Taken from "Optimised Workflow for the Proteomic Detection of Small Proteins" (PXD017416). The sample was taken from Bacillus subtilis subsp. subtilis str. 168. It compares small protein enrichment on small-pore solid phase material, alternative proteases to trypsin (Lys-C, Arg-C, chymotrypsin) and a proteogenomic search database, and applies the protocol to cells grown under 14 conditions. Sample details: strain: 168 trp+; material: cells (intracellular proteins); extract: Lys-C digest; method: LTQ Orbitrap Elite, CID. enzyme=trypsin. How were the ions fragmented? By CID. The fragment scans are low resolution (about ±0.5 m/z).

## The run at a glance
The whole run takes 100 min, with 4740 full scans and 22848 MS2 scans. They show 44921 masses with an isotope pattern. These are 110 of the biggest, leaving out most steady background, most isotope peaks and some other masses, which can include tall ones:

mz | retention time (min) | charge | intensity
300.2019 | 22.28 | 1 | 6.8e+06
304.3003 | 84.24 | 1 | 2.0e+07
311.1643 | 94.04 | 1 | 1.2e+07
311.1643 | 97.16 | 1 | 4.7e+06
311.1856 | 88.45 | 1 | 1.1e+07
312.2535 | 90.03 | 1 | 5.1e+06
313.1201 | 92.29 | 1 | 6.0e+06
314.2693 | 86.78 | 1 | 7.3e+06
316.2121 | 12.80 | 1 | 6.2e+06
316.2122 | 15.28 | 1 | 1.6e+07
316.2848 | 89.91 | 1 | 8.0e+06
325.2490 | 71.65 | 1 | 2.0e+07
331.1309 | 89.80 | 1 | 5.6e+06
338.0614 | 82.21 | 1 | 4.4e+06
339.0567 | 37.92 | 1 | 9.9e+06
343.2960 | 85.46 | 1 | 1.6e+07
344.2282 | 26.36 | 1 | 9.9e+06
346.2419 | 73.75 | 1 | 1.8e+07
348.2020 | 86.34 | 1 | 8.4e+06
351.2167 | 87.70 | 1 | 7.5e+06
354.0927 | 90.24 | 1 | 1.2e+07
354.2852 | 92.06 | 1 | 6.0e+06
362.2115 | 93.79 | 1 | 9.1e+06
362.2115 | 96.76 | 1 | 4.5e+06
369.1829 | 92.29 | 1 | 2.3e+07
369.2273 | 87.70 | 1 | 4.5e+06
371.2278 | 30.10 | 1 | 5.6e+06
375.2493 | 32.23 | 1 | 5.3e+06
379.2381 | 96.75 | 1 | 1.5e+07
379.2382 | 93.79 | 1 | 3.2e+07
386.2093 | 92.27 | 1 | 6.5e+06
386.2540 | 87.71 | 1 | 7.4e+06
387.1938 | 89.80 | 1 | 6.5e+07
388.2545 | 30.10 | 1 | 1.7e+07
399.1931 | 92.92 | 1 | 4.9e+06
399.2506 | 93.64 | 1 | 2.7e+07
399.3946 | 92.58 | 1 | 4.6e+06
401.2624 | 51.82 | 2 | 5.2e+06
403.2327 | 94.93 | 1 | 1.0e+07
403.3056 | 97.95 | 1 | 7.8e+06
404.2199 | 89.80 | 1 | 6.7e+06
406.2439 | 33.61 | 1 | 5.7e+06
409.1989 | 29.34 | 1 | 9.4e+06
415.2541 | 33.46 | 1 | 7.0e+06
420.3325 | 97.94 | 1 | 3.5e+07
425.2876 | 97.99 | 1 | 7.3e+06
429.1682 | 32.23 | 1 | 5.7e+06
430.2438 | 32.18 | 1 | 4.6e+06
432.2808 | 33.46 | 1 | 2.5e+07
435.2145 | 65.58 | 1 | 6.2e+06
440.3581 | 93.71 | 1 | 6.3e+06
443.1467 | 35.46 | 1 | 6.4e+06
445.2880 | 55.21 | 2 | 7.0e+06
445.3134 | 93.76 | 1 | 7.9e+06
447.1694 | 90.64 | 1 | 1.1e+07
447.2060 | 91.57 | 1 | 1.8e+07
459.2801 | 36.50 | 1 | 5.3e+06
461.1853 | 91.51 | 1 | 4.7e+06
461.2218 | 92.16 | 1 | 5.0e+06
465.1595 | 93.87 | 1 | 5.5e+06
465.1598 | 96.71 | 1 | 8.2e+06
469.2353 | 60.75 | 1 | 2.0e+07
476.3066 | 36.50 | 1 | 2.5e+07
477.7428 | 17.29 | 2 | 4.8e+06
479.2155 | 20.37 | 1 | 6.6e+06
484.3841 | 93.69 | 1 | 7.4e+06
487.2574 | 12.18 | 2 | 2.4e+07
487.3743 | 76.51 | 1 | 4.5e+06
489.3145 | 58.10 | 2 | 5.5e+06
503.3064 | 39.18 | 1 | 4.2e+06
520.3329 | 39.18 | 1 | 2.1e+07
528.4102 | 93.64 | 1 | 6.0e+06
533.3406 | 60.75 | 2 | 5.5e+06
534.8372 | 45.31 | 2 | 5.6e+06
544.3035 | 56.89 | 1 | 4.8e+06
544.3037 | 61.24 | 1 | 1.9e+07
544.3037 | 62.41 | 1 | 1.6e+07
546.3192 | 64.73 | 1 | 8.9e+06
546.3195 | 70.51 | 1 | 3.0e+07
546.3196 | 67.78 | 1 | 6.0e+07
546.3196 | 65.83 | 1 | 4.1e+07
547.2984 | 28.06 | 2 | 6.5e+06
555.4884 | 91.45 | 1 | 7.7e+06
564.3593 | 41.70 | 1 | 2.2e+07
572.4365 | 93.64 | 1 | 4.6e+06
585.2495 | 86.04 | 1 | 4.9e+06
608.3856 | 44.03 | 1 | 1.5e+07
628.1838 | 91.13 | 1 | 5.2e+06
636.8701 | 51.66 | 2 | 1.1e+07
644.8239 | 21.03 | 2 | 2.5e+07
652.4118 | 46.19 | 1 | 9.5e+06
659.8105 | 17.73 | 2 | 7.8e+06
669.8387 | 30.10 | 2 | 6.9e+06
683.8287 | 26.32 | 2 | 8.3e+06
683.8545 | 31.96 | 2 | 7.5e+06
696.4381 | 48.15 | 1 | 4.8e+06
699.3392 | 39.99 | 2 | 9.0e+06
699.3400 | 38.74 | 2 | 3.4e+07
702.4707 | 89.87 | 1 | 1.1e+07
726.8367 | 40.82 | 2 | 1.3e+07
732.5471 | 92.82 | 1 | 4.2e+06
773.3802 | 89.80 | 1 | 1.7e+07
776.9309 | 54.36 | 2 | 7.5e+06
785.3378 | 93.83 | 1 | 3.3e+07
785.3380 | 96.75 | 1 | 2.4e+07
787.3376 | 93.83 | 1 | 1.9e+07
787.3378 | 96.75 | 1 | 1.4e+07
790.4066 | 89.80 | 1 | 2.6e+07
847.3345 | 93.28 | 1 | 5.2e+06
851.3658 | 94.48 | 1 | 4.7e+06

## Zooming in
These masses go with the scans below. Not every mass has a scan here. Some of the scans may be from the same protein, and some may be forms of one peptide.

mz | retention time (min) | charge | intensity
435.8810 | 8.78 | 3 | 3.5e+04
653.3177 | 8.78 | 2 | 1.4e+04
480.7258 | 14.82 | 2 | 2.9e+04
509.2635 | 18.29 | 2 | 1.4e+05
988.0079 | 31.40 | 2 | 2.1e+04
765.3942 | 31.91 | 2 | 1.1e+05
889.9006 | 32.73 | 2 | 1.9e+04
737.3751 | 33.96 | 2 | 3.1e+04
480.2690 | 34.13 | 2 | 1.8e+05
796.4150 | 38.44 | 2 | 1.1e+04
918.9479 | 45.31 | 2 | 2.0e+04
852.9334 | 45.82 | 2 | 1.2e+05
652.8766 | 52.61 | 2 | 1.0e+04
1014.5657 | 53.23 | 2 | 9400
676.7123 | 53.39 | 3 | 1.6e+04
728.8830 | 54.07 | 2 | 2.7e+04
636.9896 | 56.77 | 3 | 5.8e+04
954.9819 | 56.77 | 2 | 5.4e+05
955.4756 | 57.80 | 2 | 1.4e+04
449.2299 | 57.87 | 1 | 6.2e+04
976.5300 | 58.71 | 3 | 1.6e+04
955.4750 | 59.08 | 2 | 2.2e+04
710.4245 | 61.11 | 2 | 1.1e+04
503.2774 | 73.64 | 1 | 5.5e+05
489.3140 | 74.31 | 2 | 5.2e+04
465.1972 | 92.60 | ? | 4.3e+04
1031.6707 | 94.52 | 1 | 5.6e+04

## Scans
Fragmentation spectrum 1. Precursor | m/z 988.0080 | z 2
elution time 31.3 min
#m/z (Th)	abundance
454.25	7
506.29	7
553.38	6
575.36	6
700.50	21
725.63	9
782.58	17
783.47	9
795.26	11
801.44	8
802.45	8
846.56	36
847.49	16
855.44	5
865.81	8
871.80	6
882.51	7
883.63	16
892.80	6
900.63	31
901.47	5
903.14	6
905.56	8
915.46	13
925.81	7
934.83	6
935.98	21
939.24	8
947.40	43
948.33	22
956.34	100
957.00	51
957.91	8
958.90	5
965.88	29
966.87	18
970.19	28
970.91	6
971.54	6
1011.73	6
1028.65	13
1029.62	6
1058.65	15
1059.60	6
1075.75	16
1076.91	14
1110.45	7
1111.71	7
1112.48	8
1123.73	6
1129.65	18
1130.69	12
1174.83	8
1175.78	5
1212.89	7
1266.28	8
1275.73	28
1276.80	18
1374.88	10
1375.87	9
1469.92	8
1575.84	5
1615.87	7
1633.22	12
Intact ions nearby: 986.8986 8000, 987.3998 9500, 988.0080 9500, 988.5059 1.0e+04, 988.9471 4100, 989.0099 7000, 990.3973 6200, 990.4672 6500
Peptide: KVDEEVTVQTPGGEM[Oxidation]LVK
How sure: very strong, 99%
Could also be: n/a
From: Transcription elongation factor GreA (greA, P80240)
Interpreted peaks: b4-H2O at 454.25, y4 at 506.29, b6 at 700.50, b7 at 801.44, y8 at 846.56, y8 M+1 at 847.49, b8-H2O at 882.51, b8-NH3 at 883.63, b8 at 900.63, b8 M+1 at 901.47, y9 at 947.40, y9 M+1 at 948.33, b9-NH3 at 1011.73, b9 at 1028.65, b9 M+1 at 1029.62, y10-NH3 at 1058.65, y10-NH3 M+1 at 1059.60, y10 at 1075.75, b10-H2O at 1111.71, b10 at 1129.65, b10 M+1 at 1130.69, y11 at 1174.83, y11 M+1 at 1175.78, y12 at 1275.73, y12 M+1 at 1276.80, y13 at 1374.88, y13 M+1 at 1375.87, b14 at 1469.92, y15-NH3 at 1615.87

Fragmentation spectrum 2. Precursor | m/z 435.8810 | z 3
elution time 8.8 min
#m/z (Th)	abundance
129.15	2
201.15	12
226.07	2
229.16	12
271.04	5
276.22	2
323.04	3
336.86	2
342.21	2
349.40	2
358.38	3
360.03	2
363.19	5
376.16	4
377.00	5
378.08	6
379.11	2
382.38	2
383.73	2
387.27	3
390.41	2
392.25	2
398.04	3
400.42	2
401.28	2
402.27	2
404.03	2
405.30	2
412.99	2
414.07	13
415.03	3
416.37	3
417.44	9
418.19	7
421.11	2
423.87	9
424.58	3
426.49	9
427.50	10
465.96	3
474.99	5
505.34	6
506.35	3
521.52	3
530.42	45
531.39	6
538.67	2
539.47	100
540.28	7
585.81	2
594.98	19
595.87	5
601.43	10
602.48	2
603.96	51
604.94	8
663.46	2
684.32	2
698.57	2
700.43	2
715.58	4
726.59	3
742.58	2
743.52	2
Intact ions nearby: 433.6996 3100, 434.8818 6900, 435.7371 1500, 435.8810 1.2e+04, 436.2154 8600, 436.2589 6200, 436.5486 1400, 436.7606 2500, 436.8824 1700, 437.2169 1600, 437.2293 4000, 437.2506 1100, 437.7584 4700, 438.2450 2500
Peptide: VEEREGTAASEK
How sure: very strong, 99%
Could also be: n/a
From: 2,3-diketo-5-methylthiopentyl-1-phosphate enolase (mtnW, O31666)
Interpreted peaks: a2 at 201.15, b2 at 229.16, y2 at 276.22, b3 at 358.38, y3 at 363.19, y9++ at 474.99, y5 at 505.34, y10-H2O++ at 530.42, y10++ at 539.47, y11-H2O++ at 594.98, y11++ at 603.96, y7 at 663.46

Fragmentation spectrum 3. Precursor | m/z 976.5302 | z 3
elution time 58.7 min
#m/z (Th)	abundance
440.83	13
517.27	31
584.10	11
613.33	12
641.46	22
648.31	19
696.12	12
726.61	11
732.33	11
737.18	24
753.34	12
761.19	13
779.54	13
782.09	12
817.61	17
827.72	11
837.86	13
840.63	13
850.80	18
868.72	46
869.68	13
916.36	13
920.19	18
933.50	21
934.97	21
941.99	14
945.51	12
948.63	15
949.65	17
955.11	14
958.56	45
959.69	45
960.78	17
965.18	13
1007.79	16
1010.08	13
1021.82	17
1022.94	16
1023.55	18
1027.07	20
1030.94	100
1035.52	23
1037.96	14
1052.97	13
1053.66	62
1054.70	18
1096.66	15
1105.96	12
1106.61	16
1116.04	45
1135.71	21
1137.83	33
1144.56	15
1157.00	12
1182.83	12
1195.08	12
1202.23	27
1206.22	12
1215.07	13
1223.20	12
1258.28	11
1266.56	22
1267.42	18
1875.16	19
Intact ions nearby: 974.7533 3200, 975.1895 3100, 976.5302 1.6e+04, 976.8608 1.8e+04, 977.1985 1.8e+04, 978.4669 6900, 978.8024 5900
Peptide: SEVLVLGGIPGQGDVVLLQPDQPVPN[Deamidated]GTK
How sure: moderate, 65%
Could also be: something else (very weak, 35%)
From: Probable chaperone CsaA (csaA, P37584), if the peptide is right
Interpreted peaks: y5 at 517.27, b6 at 641.46, b16++ at 761.19, b17++ at 817.61, a9 at 840.63, b9 at 868.72, b9 M+1 at 869.68, y20-H2O++ at 1021.82, y20++ at 1030.94, y10-H2O or b21-H2O++ at 1035.52, y10 at 1053.66, y10 M+1 at 1054.70, y22++ at 1116.04, y23++ at 1144.56, b23++ at 1157.00, b24++ at 1206.22, b19 at 1875.16

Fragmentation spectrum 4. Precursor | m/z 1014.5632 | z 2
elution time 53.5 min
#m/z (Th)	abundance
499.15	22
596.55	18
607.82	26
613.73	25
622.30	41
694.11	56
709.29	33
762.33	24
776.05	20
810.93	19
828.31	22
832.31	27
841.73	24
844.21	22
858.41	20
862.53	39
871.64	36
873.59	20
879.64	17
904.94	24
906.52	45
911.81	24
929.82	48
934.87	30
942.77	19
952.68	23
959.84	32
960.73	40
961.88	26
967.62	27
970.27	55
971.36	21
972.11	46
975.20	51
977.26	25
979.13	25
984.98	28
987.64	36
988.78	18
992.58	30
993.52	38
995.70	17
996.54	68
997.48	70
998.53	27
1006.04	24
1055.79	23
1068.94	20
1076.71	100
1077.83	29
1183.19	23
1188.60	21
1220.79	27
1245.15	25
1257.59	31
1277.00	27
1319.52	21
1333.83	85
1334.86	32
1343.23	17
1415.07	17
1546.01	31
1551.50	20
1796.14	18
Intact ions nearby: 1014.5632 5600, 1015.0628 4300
Peptide: TGQPVLVGTVAVETSELISK
How sure: strong, 85%
Could also be: something else (very weak, 15%)
From: Protein translocase subunit SecA (secA, P28366)
Interpreted peaks: b6 at 596.55, y17++ at 871.64, y8 at 906.52, b10 at 952.68, a11 at 995.70, y10 at 1076.71, y10 M+1 at 1077.83, y12 at 1277.00, y13 at 1333.83, y13 M+1 at 1334.86, y15 at 1546.01

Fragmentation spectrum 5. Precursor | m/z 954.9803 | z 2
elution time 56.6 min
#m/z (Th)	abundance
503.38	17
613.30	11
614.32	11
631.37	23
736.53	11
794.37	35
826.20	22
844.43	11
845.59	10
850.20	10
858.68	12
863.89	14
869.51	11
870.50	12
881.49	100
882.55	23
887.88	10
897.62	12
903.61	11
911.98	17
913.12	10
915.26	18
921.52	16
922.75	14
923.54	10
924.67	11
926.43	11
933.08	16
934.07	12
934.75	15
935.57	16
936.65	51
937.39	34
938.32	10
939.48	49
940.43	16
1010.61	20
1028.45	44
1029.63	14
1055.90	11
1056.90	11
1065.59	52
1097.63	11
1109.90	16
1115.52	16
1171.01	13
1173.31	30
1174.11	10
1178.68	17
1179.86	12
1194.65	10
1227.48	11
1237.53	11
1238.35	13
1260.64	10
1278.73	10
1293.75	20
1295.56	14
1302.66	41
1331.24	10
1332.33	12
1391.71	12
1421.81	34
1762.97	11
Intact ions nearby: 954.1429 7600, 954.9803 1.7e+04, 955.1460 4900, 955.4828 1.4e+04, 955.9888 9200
Peptide: DTGTIQDLLASYQLENK
How sure: very strong, 99%
Could also be: n/a
From: Sulfur carrier protein ThiS (thiS, O31617)
Interpreted peaks: y4 at 503.38, y5-H2O at 613.30, y5 at 631.37, y6 at 794.37, b8 at 844.43, y7 at 881.49, y7 M+1 at 882.55, y16++ at 897.62, y8-NH3 at 935.57, b9-H2O at 939.48, b9-H2O M+1 at 940.43, b10-H2O at 1010.61, b10 at 1028.45, b10 M+1 at 1029.63, y9 at 1065.59, b11-H2O at 1097.63, b11 at 1115.52, y10 at 1178.68, y10 M+1 at 1179.86, b12-H2O at 1260.64, b12 at 1278.73, y11 at 1293.75, y12 at 1421.81, b16 at 1762.97

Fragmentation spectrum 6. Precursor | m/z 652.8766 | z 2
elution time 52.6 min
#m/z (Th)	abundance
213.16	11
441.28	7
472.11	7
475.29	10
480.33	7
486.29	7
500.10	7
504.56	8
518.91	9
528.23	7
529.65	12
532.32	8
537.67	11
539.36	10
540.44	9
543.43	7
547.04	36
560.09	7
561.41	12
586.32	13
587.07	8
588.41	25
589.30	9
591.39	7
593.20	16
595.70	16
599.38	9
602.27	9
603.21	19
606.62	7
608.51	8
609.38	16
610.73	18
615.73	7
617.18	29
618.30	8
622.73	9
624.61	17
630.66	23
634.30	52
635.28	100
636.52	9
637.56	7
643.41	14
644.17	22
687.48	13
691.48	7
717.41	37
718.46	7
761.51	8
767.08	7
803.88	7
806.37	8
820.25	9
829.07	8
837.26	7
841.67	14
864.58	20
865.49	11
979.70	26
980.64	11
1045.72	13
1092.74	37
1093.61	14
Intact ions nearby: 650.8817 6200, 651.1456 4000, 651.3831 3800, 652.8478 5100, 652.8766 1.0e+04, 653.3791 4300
Peptide: LVIDFGTEIGIK
How sure: strong, 90%
Could also be: n/a
From: Probable chaperone CsaA (csaA, P37584)
Interpreted peaks: b2 at 213.16, b4 at 441.28, y10++ at 547.04, b5 at 588.41, b5 M+1 at 589.30, precursor-H2O++ at 644.17, y7 at 717.41, y7 M+1 at 718.46, y8 at 864.58, y8 M+1 at 865.49, y9 at 979.70, y9 M+1 at 980.64, b10 at 1045.72, y10 at 1092.74, y10 M+1 at 1093.61

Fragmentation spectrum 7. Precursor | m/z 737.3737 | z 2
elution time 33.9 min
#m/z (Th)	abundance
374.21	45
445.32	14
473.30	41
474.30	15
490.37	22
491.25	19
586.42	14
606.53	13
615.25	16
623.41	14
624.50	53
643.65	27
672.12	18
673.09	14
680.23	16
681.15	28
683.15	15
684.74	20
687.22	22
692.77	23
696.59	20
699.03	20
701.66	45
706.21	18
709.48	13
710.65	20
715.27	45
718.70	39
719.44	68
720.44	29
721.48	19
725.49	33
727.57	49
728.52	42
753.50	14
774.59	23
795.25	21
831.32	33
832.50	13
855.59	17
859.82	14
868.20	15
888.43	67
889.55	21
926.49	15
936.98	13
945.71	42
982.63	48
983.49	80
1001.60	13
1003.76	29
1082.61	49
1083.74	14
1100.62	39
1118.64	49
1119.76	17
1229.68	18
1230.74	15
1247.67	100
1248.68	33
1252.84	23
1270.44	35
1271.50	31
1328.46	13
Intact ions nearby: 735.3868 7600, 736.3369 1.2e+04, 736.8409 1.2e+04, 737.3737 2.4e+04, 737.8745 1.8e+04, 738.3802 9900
Peptide: IIEDDGGSN[Deamidated]VVGLGK
How sure: strong, 95%
Could also be: n/a
From: Transcription elongation factor GreA (greA, P80240)
Interpreted peaks: y4 at 374.21, y5 at 473.30, y5 M+1 at 474.30, b5 at 586.42, a6 at 615.25, y13++ at 624.50, y14++ at 681.15, y7 at 687.22, y8 at 774.59, y9 at 831.32, y9 M+1 at 832.50, y10 at 888.43, y10 M+1 at 889.55, b10-H2O at 983.49, b10 at 1001.60, b11 at 1100.62, y12 at 1118.64, y12 M+1 at 1119.76, y13 at 1247.67, y13 M+1 at 1248.68, b13 at 1270.44, b13 M+1 at 1271.50

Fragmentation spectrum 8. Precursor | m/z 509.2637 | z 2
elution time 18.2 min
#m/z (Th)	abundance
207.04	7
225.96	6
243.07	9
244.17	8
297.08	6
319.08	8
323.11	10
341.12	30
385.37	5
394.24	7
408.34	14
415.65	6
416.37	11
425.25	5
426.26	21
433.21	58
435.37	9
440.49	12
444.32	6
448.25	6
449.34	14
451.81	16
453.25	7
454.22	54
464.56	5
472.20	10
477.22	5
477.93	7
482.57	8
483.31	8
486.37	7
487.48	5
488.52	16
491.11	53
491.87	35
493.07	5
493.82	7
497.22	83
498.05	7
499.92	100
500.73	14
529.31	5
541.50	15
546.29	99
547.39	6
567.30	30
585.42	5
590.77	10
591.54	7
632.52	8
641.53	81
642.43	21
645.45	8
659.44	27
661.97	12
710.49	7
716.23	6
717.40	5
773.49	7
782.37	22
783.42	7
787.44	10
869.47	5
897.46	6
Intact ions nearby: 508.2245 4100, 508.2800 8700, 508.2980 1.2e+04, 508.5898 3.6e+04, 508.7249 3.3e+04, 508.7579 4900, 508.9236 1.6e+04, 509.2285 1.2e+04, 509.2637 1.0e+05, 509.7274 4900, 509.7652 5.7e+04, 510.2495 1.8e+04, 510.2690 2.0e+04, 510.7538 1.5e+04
Peptide: ETQILNDGK
How sure: very strong, 99%
Could also be: n/a
From: Probable biofilm-surface layer protein B (bslB, P39632)
Interpreted peaks: y3 at 319.08, b3-H2O at 341.12, y7++ at 394.24, y4 at 433.21, b4-H2O at 454.22, b4 at 472.20, precursor-H2O++ at 499.92, y5-NH3 at 529.31, y5 at 546.29, y5 M+1 at 547.39, b5-H2O at 567.30, b5 at 585.42, y6 at 659.44, y7 at 787.44

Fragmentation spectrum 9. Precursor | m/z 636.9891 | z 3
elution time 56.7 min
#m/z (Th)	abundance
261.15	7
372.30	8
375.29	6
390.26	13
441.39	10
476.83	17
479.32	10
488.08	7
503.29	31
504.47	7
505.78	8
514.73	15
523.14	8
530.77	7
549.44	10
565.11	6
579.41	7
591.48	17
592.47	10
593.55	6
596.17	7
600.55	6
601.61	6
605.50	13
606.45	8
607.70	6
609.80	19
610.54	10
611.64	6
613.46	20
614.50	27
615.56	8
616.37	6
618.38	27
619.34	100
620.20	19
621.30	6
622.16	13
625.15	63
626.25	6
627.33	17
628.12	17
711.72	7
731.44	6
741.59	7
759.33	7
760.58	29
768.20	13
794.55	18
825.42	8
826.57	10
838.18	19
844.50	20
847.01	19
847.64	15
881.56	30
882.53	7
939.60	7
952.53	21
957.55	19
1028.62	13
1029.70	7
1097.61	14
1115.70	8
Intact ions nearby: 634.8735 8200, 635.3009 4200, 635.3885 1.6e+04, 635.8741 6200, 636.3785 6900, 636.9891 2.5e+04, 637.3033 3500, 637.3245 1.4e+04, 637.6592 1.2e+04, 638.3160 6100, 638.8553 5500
The same neutral mass as scan 5, in a different charge state and at about the same time. Recurring here: that scan's b8, b10, b11, y4, y6 and y7.
Peptide: DTGTIQDLLASYQLENK
How sure: very strong, 99%
Could also be: n/a
From: Sulfur carrier protein ThiS (thiS, O31617)
Interpreted peaks: y2 at 261.15, y3-H2O at 372.30, b4 at 375.29, y3 at 390.26, y7++ at 441.39, y8++ at 476.83, b9++ at 479.32, y4 at 503.29, y4 M+1 at 504.47, b10++ at 514.73, b11-H2O++ at 549.44, y5-H2O at 613.46, b6 at 616.37, y12++ at 711.72, b7 at 731.44, b14++ at 760.58, y13++ at 768.20, y6 at 794.55, y15-H2O++ at 838.18, b8 at 844.50, y15++ at 847.01, y7 at 881.56, y7 M+1 at 882.53, b9-H2O at 939.60, y8 at 952.53, b9 at 957.55, b10 at 1028.62, b10 M+1 at 1029.70, b11-H2O at 1097.61, b11 at 1115.70

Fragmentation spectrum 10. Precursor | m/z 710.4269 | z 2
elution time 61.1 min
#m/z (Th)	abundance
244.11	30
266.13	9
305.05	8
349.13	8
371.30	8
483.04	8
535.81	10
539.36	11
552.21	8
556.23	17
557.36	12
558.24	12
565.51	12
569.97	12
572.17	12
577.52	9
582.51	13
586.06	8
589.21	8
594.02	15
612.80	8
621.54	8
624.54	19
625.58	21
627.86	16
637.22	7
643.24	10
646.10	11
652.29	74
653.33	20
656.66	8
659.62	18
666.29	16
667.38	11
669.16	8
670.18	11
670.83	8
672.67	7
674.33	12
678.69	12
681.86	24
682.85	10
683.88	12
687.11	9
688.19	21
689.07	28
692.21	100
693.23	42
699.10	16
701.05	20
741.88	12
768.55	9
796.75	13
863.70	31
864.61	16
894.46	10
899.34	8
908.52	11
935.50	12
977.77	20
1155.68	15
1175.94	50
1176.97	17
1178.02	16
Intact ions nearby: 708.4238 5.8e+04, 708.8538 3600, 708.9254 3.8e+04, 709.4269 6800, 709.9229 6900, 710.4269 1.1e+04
Peptide: no confident match

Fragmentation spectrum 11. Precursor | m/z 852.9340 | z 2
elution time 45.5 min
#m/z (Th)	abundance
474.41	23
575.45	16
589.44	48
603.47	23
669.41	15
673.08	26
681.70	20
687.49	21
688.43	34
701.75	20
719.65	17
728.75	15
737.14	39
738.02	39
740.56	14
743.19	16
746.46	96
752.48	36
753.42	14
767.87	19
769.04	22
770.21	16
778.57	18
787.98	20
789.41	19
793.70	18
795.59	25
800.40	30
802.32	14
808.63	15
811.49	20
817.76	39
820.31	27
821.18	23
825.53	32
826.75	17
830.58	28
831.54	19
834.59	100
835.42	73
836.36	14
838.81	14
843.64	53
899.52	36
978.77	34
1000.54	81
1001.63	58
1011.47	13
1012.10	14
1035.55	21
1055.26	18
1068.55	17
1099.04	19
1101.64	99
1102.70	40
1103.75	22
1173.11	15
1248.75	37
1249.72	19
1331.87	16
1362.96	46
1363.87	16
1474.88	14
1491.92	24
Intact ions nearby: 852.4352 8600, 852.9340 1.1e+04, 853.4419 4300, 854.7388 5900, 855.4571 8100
Peptide: LVENFTTM[Oxidation]YDTILK selected as M+1
How sure: strong, 90%
Could also be: n/a
From: Large ribosomal subunit protein uL1 (rplA, Q06797)
Interpreted peaks: y4 at 474.41, a5 at 575.45, y5 at 589.44, b5 at 603.47, b6-NH3 at 687.49, y12++ at 746.46, y6 at 752.48, y6 M+1 at 753.42, precursor-H2O++ at 843.64, y7 at 899.52, y8 at 1000.54, y8 M+1 at 1001.63, y9 at 1101.64, y9 M+1 at 1102.70, y10 at 1248.75, y10 M+1 at 1249.72, y12 at 1491.92

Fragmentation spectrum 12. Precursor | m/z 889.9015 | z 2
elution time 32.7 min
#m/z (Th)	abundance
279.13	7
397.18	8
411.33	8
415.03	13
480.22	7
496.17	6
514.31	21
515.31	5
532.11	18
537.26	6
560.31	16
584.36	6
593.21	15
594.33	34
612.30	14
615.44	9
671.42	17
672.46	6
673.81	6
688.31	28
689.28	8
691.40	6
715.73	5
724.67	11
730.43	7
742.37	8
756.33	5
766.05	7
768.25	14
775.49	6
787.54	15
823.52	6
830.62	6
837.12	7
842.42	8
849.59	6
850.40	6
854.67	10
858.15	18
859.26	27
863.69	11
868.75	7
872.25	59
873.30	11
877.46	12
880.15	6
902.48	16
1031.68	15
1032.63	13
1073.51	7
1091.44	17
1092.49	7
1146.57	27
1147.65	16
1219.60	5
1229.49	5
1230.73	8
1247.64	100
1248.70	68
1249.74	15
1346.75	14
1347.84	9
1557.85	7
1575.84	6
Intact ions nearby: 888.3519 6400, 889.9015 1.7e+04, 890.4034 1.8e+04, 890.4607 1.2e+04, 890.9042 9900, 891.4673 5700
Peptide: DDTTVTDEDVQNE[Carbamidomethyl]LK
How sure: weak, 60%
Could also be: DDTTVTDEDVQNELK[Carbamidomethyl] (very weak, 15%); something else (very weak, 25%)
From: Trigger factor (tig, P80698), if the peptide is right
Interpreted peaks (best match): b4-H2O at 415.03, b5-H2O at 514.31, b5-H2O M+1 at 515.31, b5 at 532.11, y4 at 560.31, b6-H2O or y10-H2O++ at 615.44, y5-NH3 at 671.42, y5-NH3 M+1 at 672.46, y11++ at 673.81, y5 at 688.31, y5 M+1 at 689.28, y12++ at 724.67, b7-H2O at 730.43, y13-H2O++ at 766.05, y6 at 787.54, y14-H2O++ at 823.52, b8-H2O at 859.26, b8 at 877.46, y7 at 902.48, y8 at 1031.68, b10-H2O at 1073.51, b10 at 1091.44, b10 M+1 at 1092.49, y9 at 1146.57, y9 M+1 at 1147.65, b11 at 1219.60, y10-H2O at 1229.49, y10-NH3 at 1230.73, y10 at 1247.64, y10 M+1 at 1248.70, y11 at 1346.75, y11 M+1 at 1347.84

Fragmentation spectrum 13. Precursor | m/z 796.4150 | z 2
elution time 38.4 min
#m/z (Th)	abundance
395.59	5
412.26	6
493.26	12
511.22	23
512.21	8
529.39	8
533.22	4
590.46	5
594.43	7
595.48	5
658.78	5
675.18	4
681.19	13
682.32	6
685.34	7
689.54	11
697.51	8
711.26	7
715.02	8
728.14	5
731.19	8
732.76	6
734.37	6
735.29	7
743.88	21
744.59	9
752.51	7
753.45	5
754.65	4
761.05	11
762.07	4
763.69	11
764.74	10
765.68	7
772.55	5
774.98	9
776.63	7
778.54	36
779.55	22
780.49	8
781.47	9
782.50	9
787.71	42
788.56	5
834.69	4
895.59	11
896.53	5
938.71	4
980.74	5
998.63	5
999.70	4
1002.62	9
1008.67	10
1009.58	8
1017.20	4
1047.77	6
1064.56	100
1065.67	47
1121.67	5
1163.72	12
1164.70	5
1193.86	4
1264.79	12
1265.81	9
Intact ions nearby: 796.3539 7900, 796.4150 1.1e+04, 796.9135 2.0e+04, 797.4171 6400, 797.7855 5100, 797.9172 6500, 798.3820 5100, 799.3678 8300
Peptide: QAAEAILTLSSTSN[Deamidated]GK
How sure: very weak, 30%
Could also be: something else (moderate, 70%)
From: Nitrate reductase alpha chain (narG, P42175), if the peptide is right
Interpreted peaks: y6 at 594.43, y7 at 681.19, y7 M+1 at 682.32, b7 at 697.51, y8-H2O at 776.63, b8-NH3 at 781.47, precursor-H2O++ at 787.71, y9 at 895.59, y9 M+1 at 896.53, b10-H2O at 980.74, b10 at 998.63, b10 M+1 at 999.70, y10 at 1008.67, y11 at 1121.67

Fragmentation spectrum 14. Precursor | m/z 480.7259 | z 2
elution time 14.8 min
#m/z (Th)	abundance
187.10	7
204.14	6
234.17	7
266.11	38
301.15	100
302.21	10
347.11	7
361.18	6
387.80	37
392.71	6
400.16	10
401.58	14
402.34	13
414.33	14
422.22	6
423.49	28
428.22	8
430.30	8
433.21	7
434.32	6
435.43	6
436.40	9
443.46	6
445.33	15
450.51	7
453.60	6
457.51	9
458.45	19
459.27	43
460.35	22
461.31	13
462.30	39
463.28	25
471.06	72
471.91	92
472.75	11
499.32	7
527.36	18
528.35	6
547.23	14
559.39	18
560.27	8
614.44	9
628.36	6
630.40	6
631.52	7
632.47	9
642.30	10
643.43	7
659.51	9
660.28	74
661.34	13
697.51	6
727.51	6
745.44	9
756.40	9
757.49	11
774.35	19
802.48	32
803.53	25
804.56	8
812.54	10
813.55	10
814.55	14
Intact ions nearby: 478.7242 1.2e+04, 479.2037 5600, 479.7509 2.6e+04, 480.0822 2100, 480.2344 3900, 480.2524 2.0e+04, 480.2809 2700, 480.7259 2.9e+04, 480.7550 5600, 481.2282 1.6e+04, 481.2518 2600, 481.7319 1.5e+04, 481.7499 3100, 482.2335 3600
Peptide: GEC[Carbamidomethyl]EAIPGK
How sure: very strong, 99%
Could also be: n/a
From: Nitrate reductase alpha chain (narG, P42175)
Interpreted peaks: y2 at 204.14, y3 at 301.15, b3 at 347.11, y7++ at 387.80, y4 at 414.33, precursor-H2O++ at 471.91, b5 at 547.23, y6 at 614.44, b6-H2O at 642.30, b6 at 660.28, b6 M+1 at 661.34, y7-H2O at 756.40, y7 at 774.35

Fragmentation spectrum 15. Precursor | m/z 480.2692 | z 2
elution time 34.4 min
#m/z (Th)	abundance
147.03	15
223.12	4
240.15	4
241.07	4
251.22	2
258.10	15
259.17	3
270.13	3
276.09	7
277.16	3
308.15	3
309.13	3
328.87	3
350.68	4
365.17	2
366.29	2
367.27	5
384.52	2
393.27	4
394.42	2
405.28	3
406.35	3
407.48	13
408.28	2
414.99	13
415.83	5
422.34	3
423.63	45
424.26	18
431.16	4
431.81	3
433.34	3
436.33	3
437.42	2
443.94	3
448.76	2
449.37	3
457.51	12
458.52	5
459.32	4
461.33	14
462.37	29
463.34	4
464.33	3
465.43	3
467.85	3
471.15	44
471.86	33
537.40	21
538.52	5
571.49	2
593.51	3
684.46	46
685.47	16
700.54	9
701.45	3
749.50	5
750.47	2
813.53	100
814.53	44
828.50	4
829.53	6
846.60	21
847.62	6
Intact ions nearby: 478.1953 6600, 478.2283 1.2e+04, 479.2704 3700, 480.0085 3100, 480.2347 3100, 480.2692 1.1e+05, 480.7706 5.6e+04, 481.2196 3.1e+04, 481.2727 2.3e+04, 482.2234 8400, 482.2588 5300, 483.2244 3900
Peptide: IPRGLFEQ
How sure: very strong, 99%
Could also be: n/a
From: Trigger factor (tig, P80698)
Interpreted peaks: y1 at 147.03, y2-H2O at 258.10, y2 at 276.09, b3 at 367.27, y3-H2O at 405.28, b7++ or b4-NH3 at 407.48, y7-H2O++ at 414.99, b4 at 424.26, precursor-H2O++ at 471.15, b5 at 537.40, b5 M+1 at 538.52, b6 at 684.46, b6 M+1 at 685.47, y6 at 749.50, y6 M+1 at 750.47, b7 at 813.53, b7 M+1 at 814.53, y7-H2O at 828.50, y7-NH3 at 829.53, y7 at 846.60, y7 M+1 at 847.62

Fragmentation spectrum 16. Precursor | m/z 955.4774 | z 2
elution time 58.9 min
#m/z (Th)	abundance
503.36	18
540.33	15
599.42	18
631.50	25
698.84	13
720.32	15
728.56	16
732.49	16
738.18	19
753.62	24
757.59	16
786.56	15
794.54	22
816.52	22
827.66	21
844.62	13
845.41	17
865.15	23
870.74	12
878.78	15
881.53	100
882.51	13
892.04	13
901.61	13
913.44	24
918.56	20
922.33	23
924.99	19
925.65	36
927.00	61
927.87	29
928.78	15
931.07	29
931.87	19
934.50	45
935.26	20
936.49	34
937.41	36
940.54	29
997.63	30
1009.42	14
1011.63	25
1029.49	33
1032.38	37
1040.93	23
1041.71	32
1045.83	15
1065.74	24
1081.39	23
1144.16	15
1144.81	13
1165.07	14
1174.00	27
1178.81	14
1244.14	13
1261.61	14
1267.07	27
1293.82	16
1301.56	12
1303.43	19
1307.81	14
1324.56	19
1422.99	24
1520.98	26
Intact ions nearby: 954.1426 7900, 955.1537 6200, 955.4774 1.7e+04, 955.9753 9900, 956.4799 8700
Relative to scan 5, this peptide measures about 0.99 Da heavier. Shared peaks include scan 5's y4, y5, y6, y7, y9, y10 and y11.
Peptide: DTGTIQ[Deamidated]DLLASYQLENK
How sure: very strong, 98%
Could also be: n/a
From: Sulfur carrier protein ThiS (thiS, O31617)
Interpreted peaks: y4 at 503.36, b6-H2O at 599.42, y5 at 631.50, b7 at 732.49, y6 at 794.54, b8-H2O at 827.66, b8 at 845.41, y7 at 881.53, y7 M+1 at 882.51, b9-H2O at 940.54, b10-H2O at 1011.63, b10 at 1029.49, y9 at 1065.74, y10 at 1178.81, y11 at 1293.82, y12 at 1422.99, b14 at 1520.98

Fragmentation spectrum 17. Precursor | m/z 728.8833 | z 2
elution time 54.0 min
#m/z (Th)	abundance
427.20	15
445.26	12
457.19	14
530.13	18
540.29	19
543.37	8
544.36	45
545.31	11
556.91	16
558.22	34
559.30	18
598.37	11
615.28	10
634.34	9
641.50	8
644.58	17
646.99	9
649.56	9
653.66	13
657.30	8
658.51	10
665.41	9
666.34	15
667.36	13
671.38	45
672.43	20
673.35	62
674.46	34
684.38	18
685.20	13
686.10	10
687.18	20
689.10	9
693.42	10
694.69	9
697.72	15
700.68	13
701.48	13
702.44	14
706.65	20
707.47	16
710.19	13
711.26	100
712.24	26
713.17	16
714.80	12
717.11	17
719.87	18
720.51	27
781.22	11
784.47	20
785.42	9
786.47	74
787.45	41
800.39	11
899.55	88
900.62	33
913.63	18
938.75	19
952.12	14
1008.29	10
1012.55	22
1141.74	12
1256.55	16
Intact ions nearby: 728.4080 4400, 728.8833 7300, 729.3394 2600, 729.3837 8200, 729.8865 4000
Peptide: LSDELLIESYFK
How sure: very strong, 99%
Could also be: n/a
From: Sporulation inhibitor sda (sda, Q7WY62)
Interpreted peaks: b4-H2O at 427.20, b4 at 445.26, y3 at 457.19, b5-H2O at 540.29, y4 at 544.36, y4 M+1 at 545.31, b5 at 558.22, b6 at 671.38, b6 M+1 at 672.43, y5 at 673.35, y5 M+1 at 674.46, precursor-H2O++ at 719.87, b7 at 784.47, b7 M+1 at 785.42, y6 at 786.47, y6 M+1 at 787.45, y7 at 899.55, y7 M+1 at 900.62, b8 at 913.63, y8 at 1012.55, y9 at 1141.74, y10 at 1256.55

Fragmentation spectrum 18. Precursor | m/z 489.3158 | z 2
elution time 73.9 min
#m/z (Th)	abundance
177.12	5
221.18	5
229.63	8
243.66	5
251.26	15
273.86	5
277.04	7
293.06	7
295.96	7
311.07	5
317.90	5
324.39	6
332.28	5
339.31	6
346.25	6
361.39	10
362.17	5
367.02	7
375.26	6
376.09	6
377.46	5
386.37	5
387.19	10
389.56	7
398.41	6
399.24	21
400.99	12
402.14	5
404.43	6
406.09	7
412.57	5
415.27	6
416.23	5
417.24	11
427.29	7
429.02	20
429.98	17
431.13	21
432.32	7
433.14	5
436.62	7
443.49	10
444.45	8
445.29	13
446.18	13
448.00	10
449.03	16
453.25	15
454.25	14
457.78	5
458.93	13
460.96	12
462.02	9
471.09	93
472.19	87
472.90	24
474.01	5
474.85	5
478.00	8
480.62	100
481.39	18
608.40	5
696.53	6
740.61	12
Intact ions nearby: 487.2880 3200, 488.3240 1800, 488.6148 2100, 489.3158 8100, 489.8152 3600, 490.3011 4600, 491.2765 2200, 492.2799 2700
Peptide: unassigned

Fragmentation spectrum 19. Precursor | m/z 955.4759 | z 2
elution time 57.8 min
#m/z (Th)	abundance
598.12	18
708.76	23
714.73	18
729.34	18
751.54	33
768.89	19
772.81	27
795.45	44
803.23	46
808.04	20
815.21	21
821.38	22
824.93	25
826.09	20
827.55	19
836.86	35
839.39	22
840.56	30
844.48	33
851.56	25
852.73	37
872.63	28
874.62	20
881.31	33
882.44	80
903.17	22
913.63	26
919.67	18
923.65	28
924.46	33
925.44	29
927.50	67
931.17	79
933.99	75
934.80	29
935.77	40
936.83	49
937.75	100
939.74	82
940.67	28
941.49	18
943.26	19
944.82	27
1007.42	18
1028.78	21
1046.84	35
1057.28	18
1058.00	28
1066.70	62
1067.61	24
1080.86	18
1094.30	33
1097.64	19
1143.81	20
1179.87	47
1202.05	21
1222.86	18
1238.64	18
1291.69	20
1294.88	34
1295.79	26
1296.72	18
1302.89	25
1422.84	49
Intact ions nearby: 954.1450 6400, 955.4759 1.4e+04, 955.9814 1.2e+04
Peptide: DTGTIQDLLASYQLEN[Deamidated]K
How sure: weak, 60%
Could also be: DTGTIQDLLASYQ[Deamidated]LENK (very weak, 25%); something else (very weak, 15%)
From: Sulfur carrier protein ThiS (thiS, O31617)
Interpreted peaks (best match): y6 at 795.45, b8-NH3 at 827.55, b8 at 844.48, y7 at 882.44, b10 at 1028.78, y9 at 1066.70, y9 M+1 at 1067.61, b11-H2O at 1097.64, y10 at 1179.87, y11 at 1294.88, y11 M+1 at 1295.79, y12 at 1422.84

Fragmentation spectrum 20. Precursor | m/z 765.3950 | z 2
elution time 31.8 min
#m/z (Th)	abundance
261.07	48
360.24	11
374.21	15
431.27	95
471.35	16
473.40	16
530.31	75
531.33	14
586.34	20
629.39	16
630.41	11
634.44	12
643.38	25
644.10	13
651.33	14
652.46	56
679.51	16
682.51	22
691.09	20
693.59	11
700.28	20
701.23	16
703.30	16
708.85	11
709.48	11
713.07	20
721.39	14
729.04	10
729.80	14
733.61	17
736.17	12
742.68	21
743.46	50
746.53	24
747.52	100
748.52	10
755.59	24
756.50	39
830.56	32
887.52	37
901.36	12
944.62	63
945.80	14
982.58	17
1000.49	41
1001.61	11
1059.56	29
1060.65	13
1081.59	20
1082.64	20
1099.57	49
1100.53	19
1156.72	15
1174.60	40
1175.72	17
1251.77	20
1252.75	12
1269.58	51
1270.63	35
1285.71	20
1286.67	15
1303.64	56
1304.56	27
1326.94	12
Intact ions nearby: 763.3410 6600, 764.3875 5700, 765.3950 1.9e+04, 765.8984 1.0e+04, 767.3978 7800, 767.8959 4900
Peptide: no reliable match

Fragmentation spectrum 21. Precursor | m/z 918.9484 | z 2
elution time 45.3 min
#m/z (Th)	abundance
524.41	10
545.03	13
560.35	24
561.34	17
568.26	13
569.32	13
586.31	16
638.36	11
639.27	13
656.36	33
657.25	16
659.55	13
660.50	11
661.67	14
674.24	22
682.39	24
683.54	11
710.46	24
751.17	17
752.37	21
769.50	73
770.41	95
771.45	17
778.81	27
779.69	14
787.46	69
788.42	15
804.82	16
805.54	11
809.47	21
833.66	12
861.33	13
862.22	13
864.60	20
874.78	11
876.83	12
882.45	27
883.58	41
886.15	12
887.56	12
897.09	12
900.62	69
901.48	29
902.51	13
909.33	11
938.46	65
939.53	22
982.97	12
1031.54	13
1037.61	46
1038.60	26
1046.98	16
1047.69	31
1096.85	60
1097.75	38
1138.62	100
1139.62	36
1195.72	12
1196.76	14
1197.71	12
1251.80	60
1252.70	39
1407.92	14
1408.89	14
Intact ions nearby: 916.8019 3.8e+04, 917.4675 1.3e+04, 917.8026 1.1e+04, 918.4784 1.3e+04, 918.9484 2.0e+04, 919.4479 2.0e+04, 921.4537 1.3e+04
Peptide: EGNEGVLTVEVDAETFK
How sure: very strong, 99%
Could also be: n/a
From: Trigger factor (tig, P80698)
Interpreted peaks: y4 at 524.41, b6-H2O at 568.26, b6-NH3 at 569.32, b6 at 586.31, b7-NH3 at 682.39, b7-NH3 M+1 at 683.54, y6 at 710.46, y7 at 809.47, b9-NH3 at 882.45, y8 at 938.46, y8 M+1 at 939.53, y9 at 1037.61, y9 M+1 at 1038.60, y10 at 1138.62, y10 M+1 at 1139.62, y11 at 1251.80, y11 M+1 at 1252.70, y13 at 1407.92, y13 M+1 at 1408.89

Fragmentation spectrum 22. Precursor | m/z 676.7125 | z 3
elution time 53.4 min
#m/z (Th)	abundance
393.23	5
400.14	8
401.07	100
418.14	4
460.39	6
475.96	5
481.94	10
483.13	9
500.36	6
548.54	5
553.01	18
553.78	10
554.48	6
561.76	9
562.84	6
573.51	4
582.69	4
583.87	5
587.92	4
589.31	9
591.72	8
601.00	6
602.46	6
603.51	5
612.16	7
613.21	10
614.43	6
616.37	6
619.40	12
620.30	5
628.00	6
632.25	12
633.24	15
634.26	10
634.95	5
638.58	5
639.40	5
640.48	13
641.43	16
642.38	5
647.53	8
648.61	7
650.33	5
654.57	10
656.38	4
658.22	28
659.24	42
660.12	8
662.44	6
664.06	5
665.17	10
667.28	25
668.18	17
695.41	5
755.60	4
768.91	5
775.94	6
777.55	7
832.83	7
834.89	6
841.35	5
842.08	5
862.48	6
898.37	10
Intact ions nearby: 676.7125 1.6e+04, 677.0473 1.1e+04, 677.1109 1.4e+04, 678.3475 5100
Peptide: TGQPVLVGTVAVETSELISK
How sure: weak, 55%
Could also be: something else (weak, 45%)
From: Protein translocase subunit SecA (secA, P28366), if the peptide is right
Interpreted peaks: y4 at 460.39, b12-H2O++ at 553.01, b12++ at 561.76, y5 at 589.31, y6-NH3 or y13-NH3++ at 659.24, b7 at 695.41, y7 at 777.55, b18++ at 898.37

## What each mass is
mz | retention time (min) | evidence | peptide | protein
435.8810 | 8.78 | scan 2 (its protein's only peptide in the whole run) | VEEREGTAASEK | mtnW (rests on one peptide)
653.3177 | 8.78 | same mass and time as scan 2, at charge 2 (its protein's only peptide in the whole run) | VEEREGTAASEK | mtnW (rests on one peptide)
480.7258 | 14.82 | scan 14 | GEC[Carbamidomethyl]EAIPGK | narG
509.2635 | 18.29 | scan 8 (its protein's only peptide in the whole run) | ETQILNDGK | bslB (rests on one peptide)
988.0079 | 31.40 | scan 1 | KVDEEVTVQTPGGEM[Oxidation]LVK | greA
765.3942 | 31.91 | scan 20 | unassigned | -
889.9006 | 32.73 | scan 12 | DDTTVTDEDVQNE[Carbamidomethyl]LK (uncertain) | tig, if the peptide is right
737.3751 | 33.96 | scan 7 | IIEDDGGSN[Deamidated]VVGLGK | greA
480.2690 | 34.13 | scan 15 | IPRGLFEQ | tig
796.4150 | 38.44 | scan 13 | QAAEAILTLSSTSN[Deamidated]GK (only a guess) | narG, if the peptide is right
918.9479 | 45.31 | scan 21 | EGNEGVLTVEVDAETFK | tig
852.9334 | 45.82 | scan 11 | LVENFTTM[Oxidation]YDTILK selected as M+1 | rplA
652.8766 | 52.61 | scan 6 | LVIDFGTEIGIK | csaA
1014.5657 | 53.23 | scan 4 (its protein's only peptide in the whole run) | TGQPVLVGTVAVETSELISK | secA (rests on one peptide)
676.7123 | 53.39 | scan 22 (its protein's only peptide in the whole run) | TGQPVLVGTVAVETSELISK (uncertain) | secA, if the peptide is right (rests on one peptide)
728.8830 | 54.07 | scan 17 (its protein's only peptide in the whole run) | LSDELLIESYFK | sda (rests on one peptide)
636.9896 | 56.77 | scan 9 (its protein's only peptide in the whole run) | DTGTIQDLLASYQLENK | thiS (rests on one peptide)
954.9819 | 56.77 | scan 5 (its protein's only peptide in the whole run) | DTGTIQDLLASYQLENK | thiS (rests on one peptide)
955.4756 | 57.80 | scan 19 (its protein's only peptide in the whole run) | DTGTIQDLLASYQLEN[Deamidated]K (site uncertain) | thiS (rests on one peptide)
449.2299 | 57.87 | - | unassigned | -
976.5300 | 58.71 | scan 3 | SEVLVLGGIPGQGDVVLLQPDQPVPN[Deamidated]GTK (uncertain) | csaA, if the peptide is right
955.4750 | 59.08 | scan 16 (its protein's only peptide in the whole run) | DTGTIQ[Deamidated]DLLASYQLENK | thiS (rests on one peptide)
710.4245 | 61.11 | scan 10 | unassigned | -
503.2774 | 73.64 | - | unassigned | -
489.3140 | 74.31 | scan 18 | unassigned | -
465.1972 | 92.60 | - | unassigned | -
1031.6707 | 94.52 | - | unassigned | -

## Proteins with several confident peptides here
- Scans 1 and 7: 2 peptides of Transcription elongation factor GreA (greA, P80240). These scans cover residues 77-91 and 135-152 of its 157 residues.
- Scans 15 and 21: 2 peptides of Trigger factor (tig, P80698). These scans cover residues 9-25 and 49-56 of its 424 residues. Scan 12 may belong here too.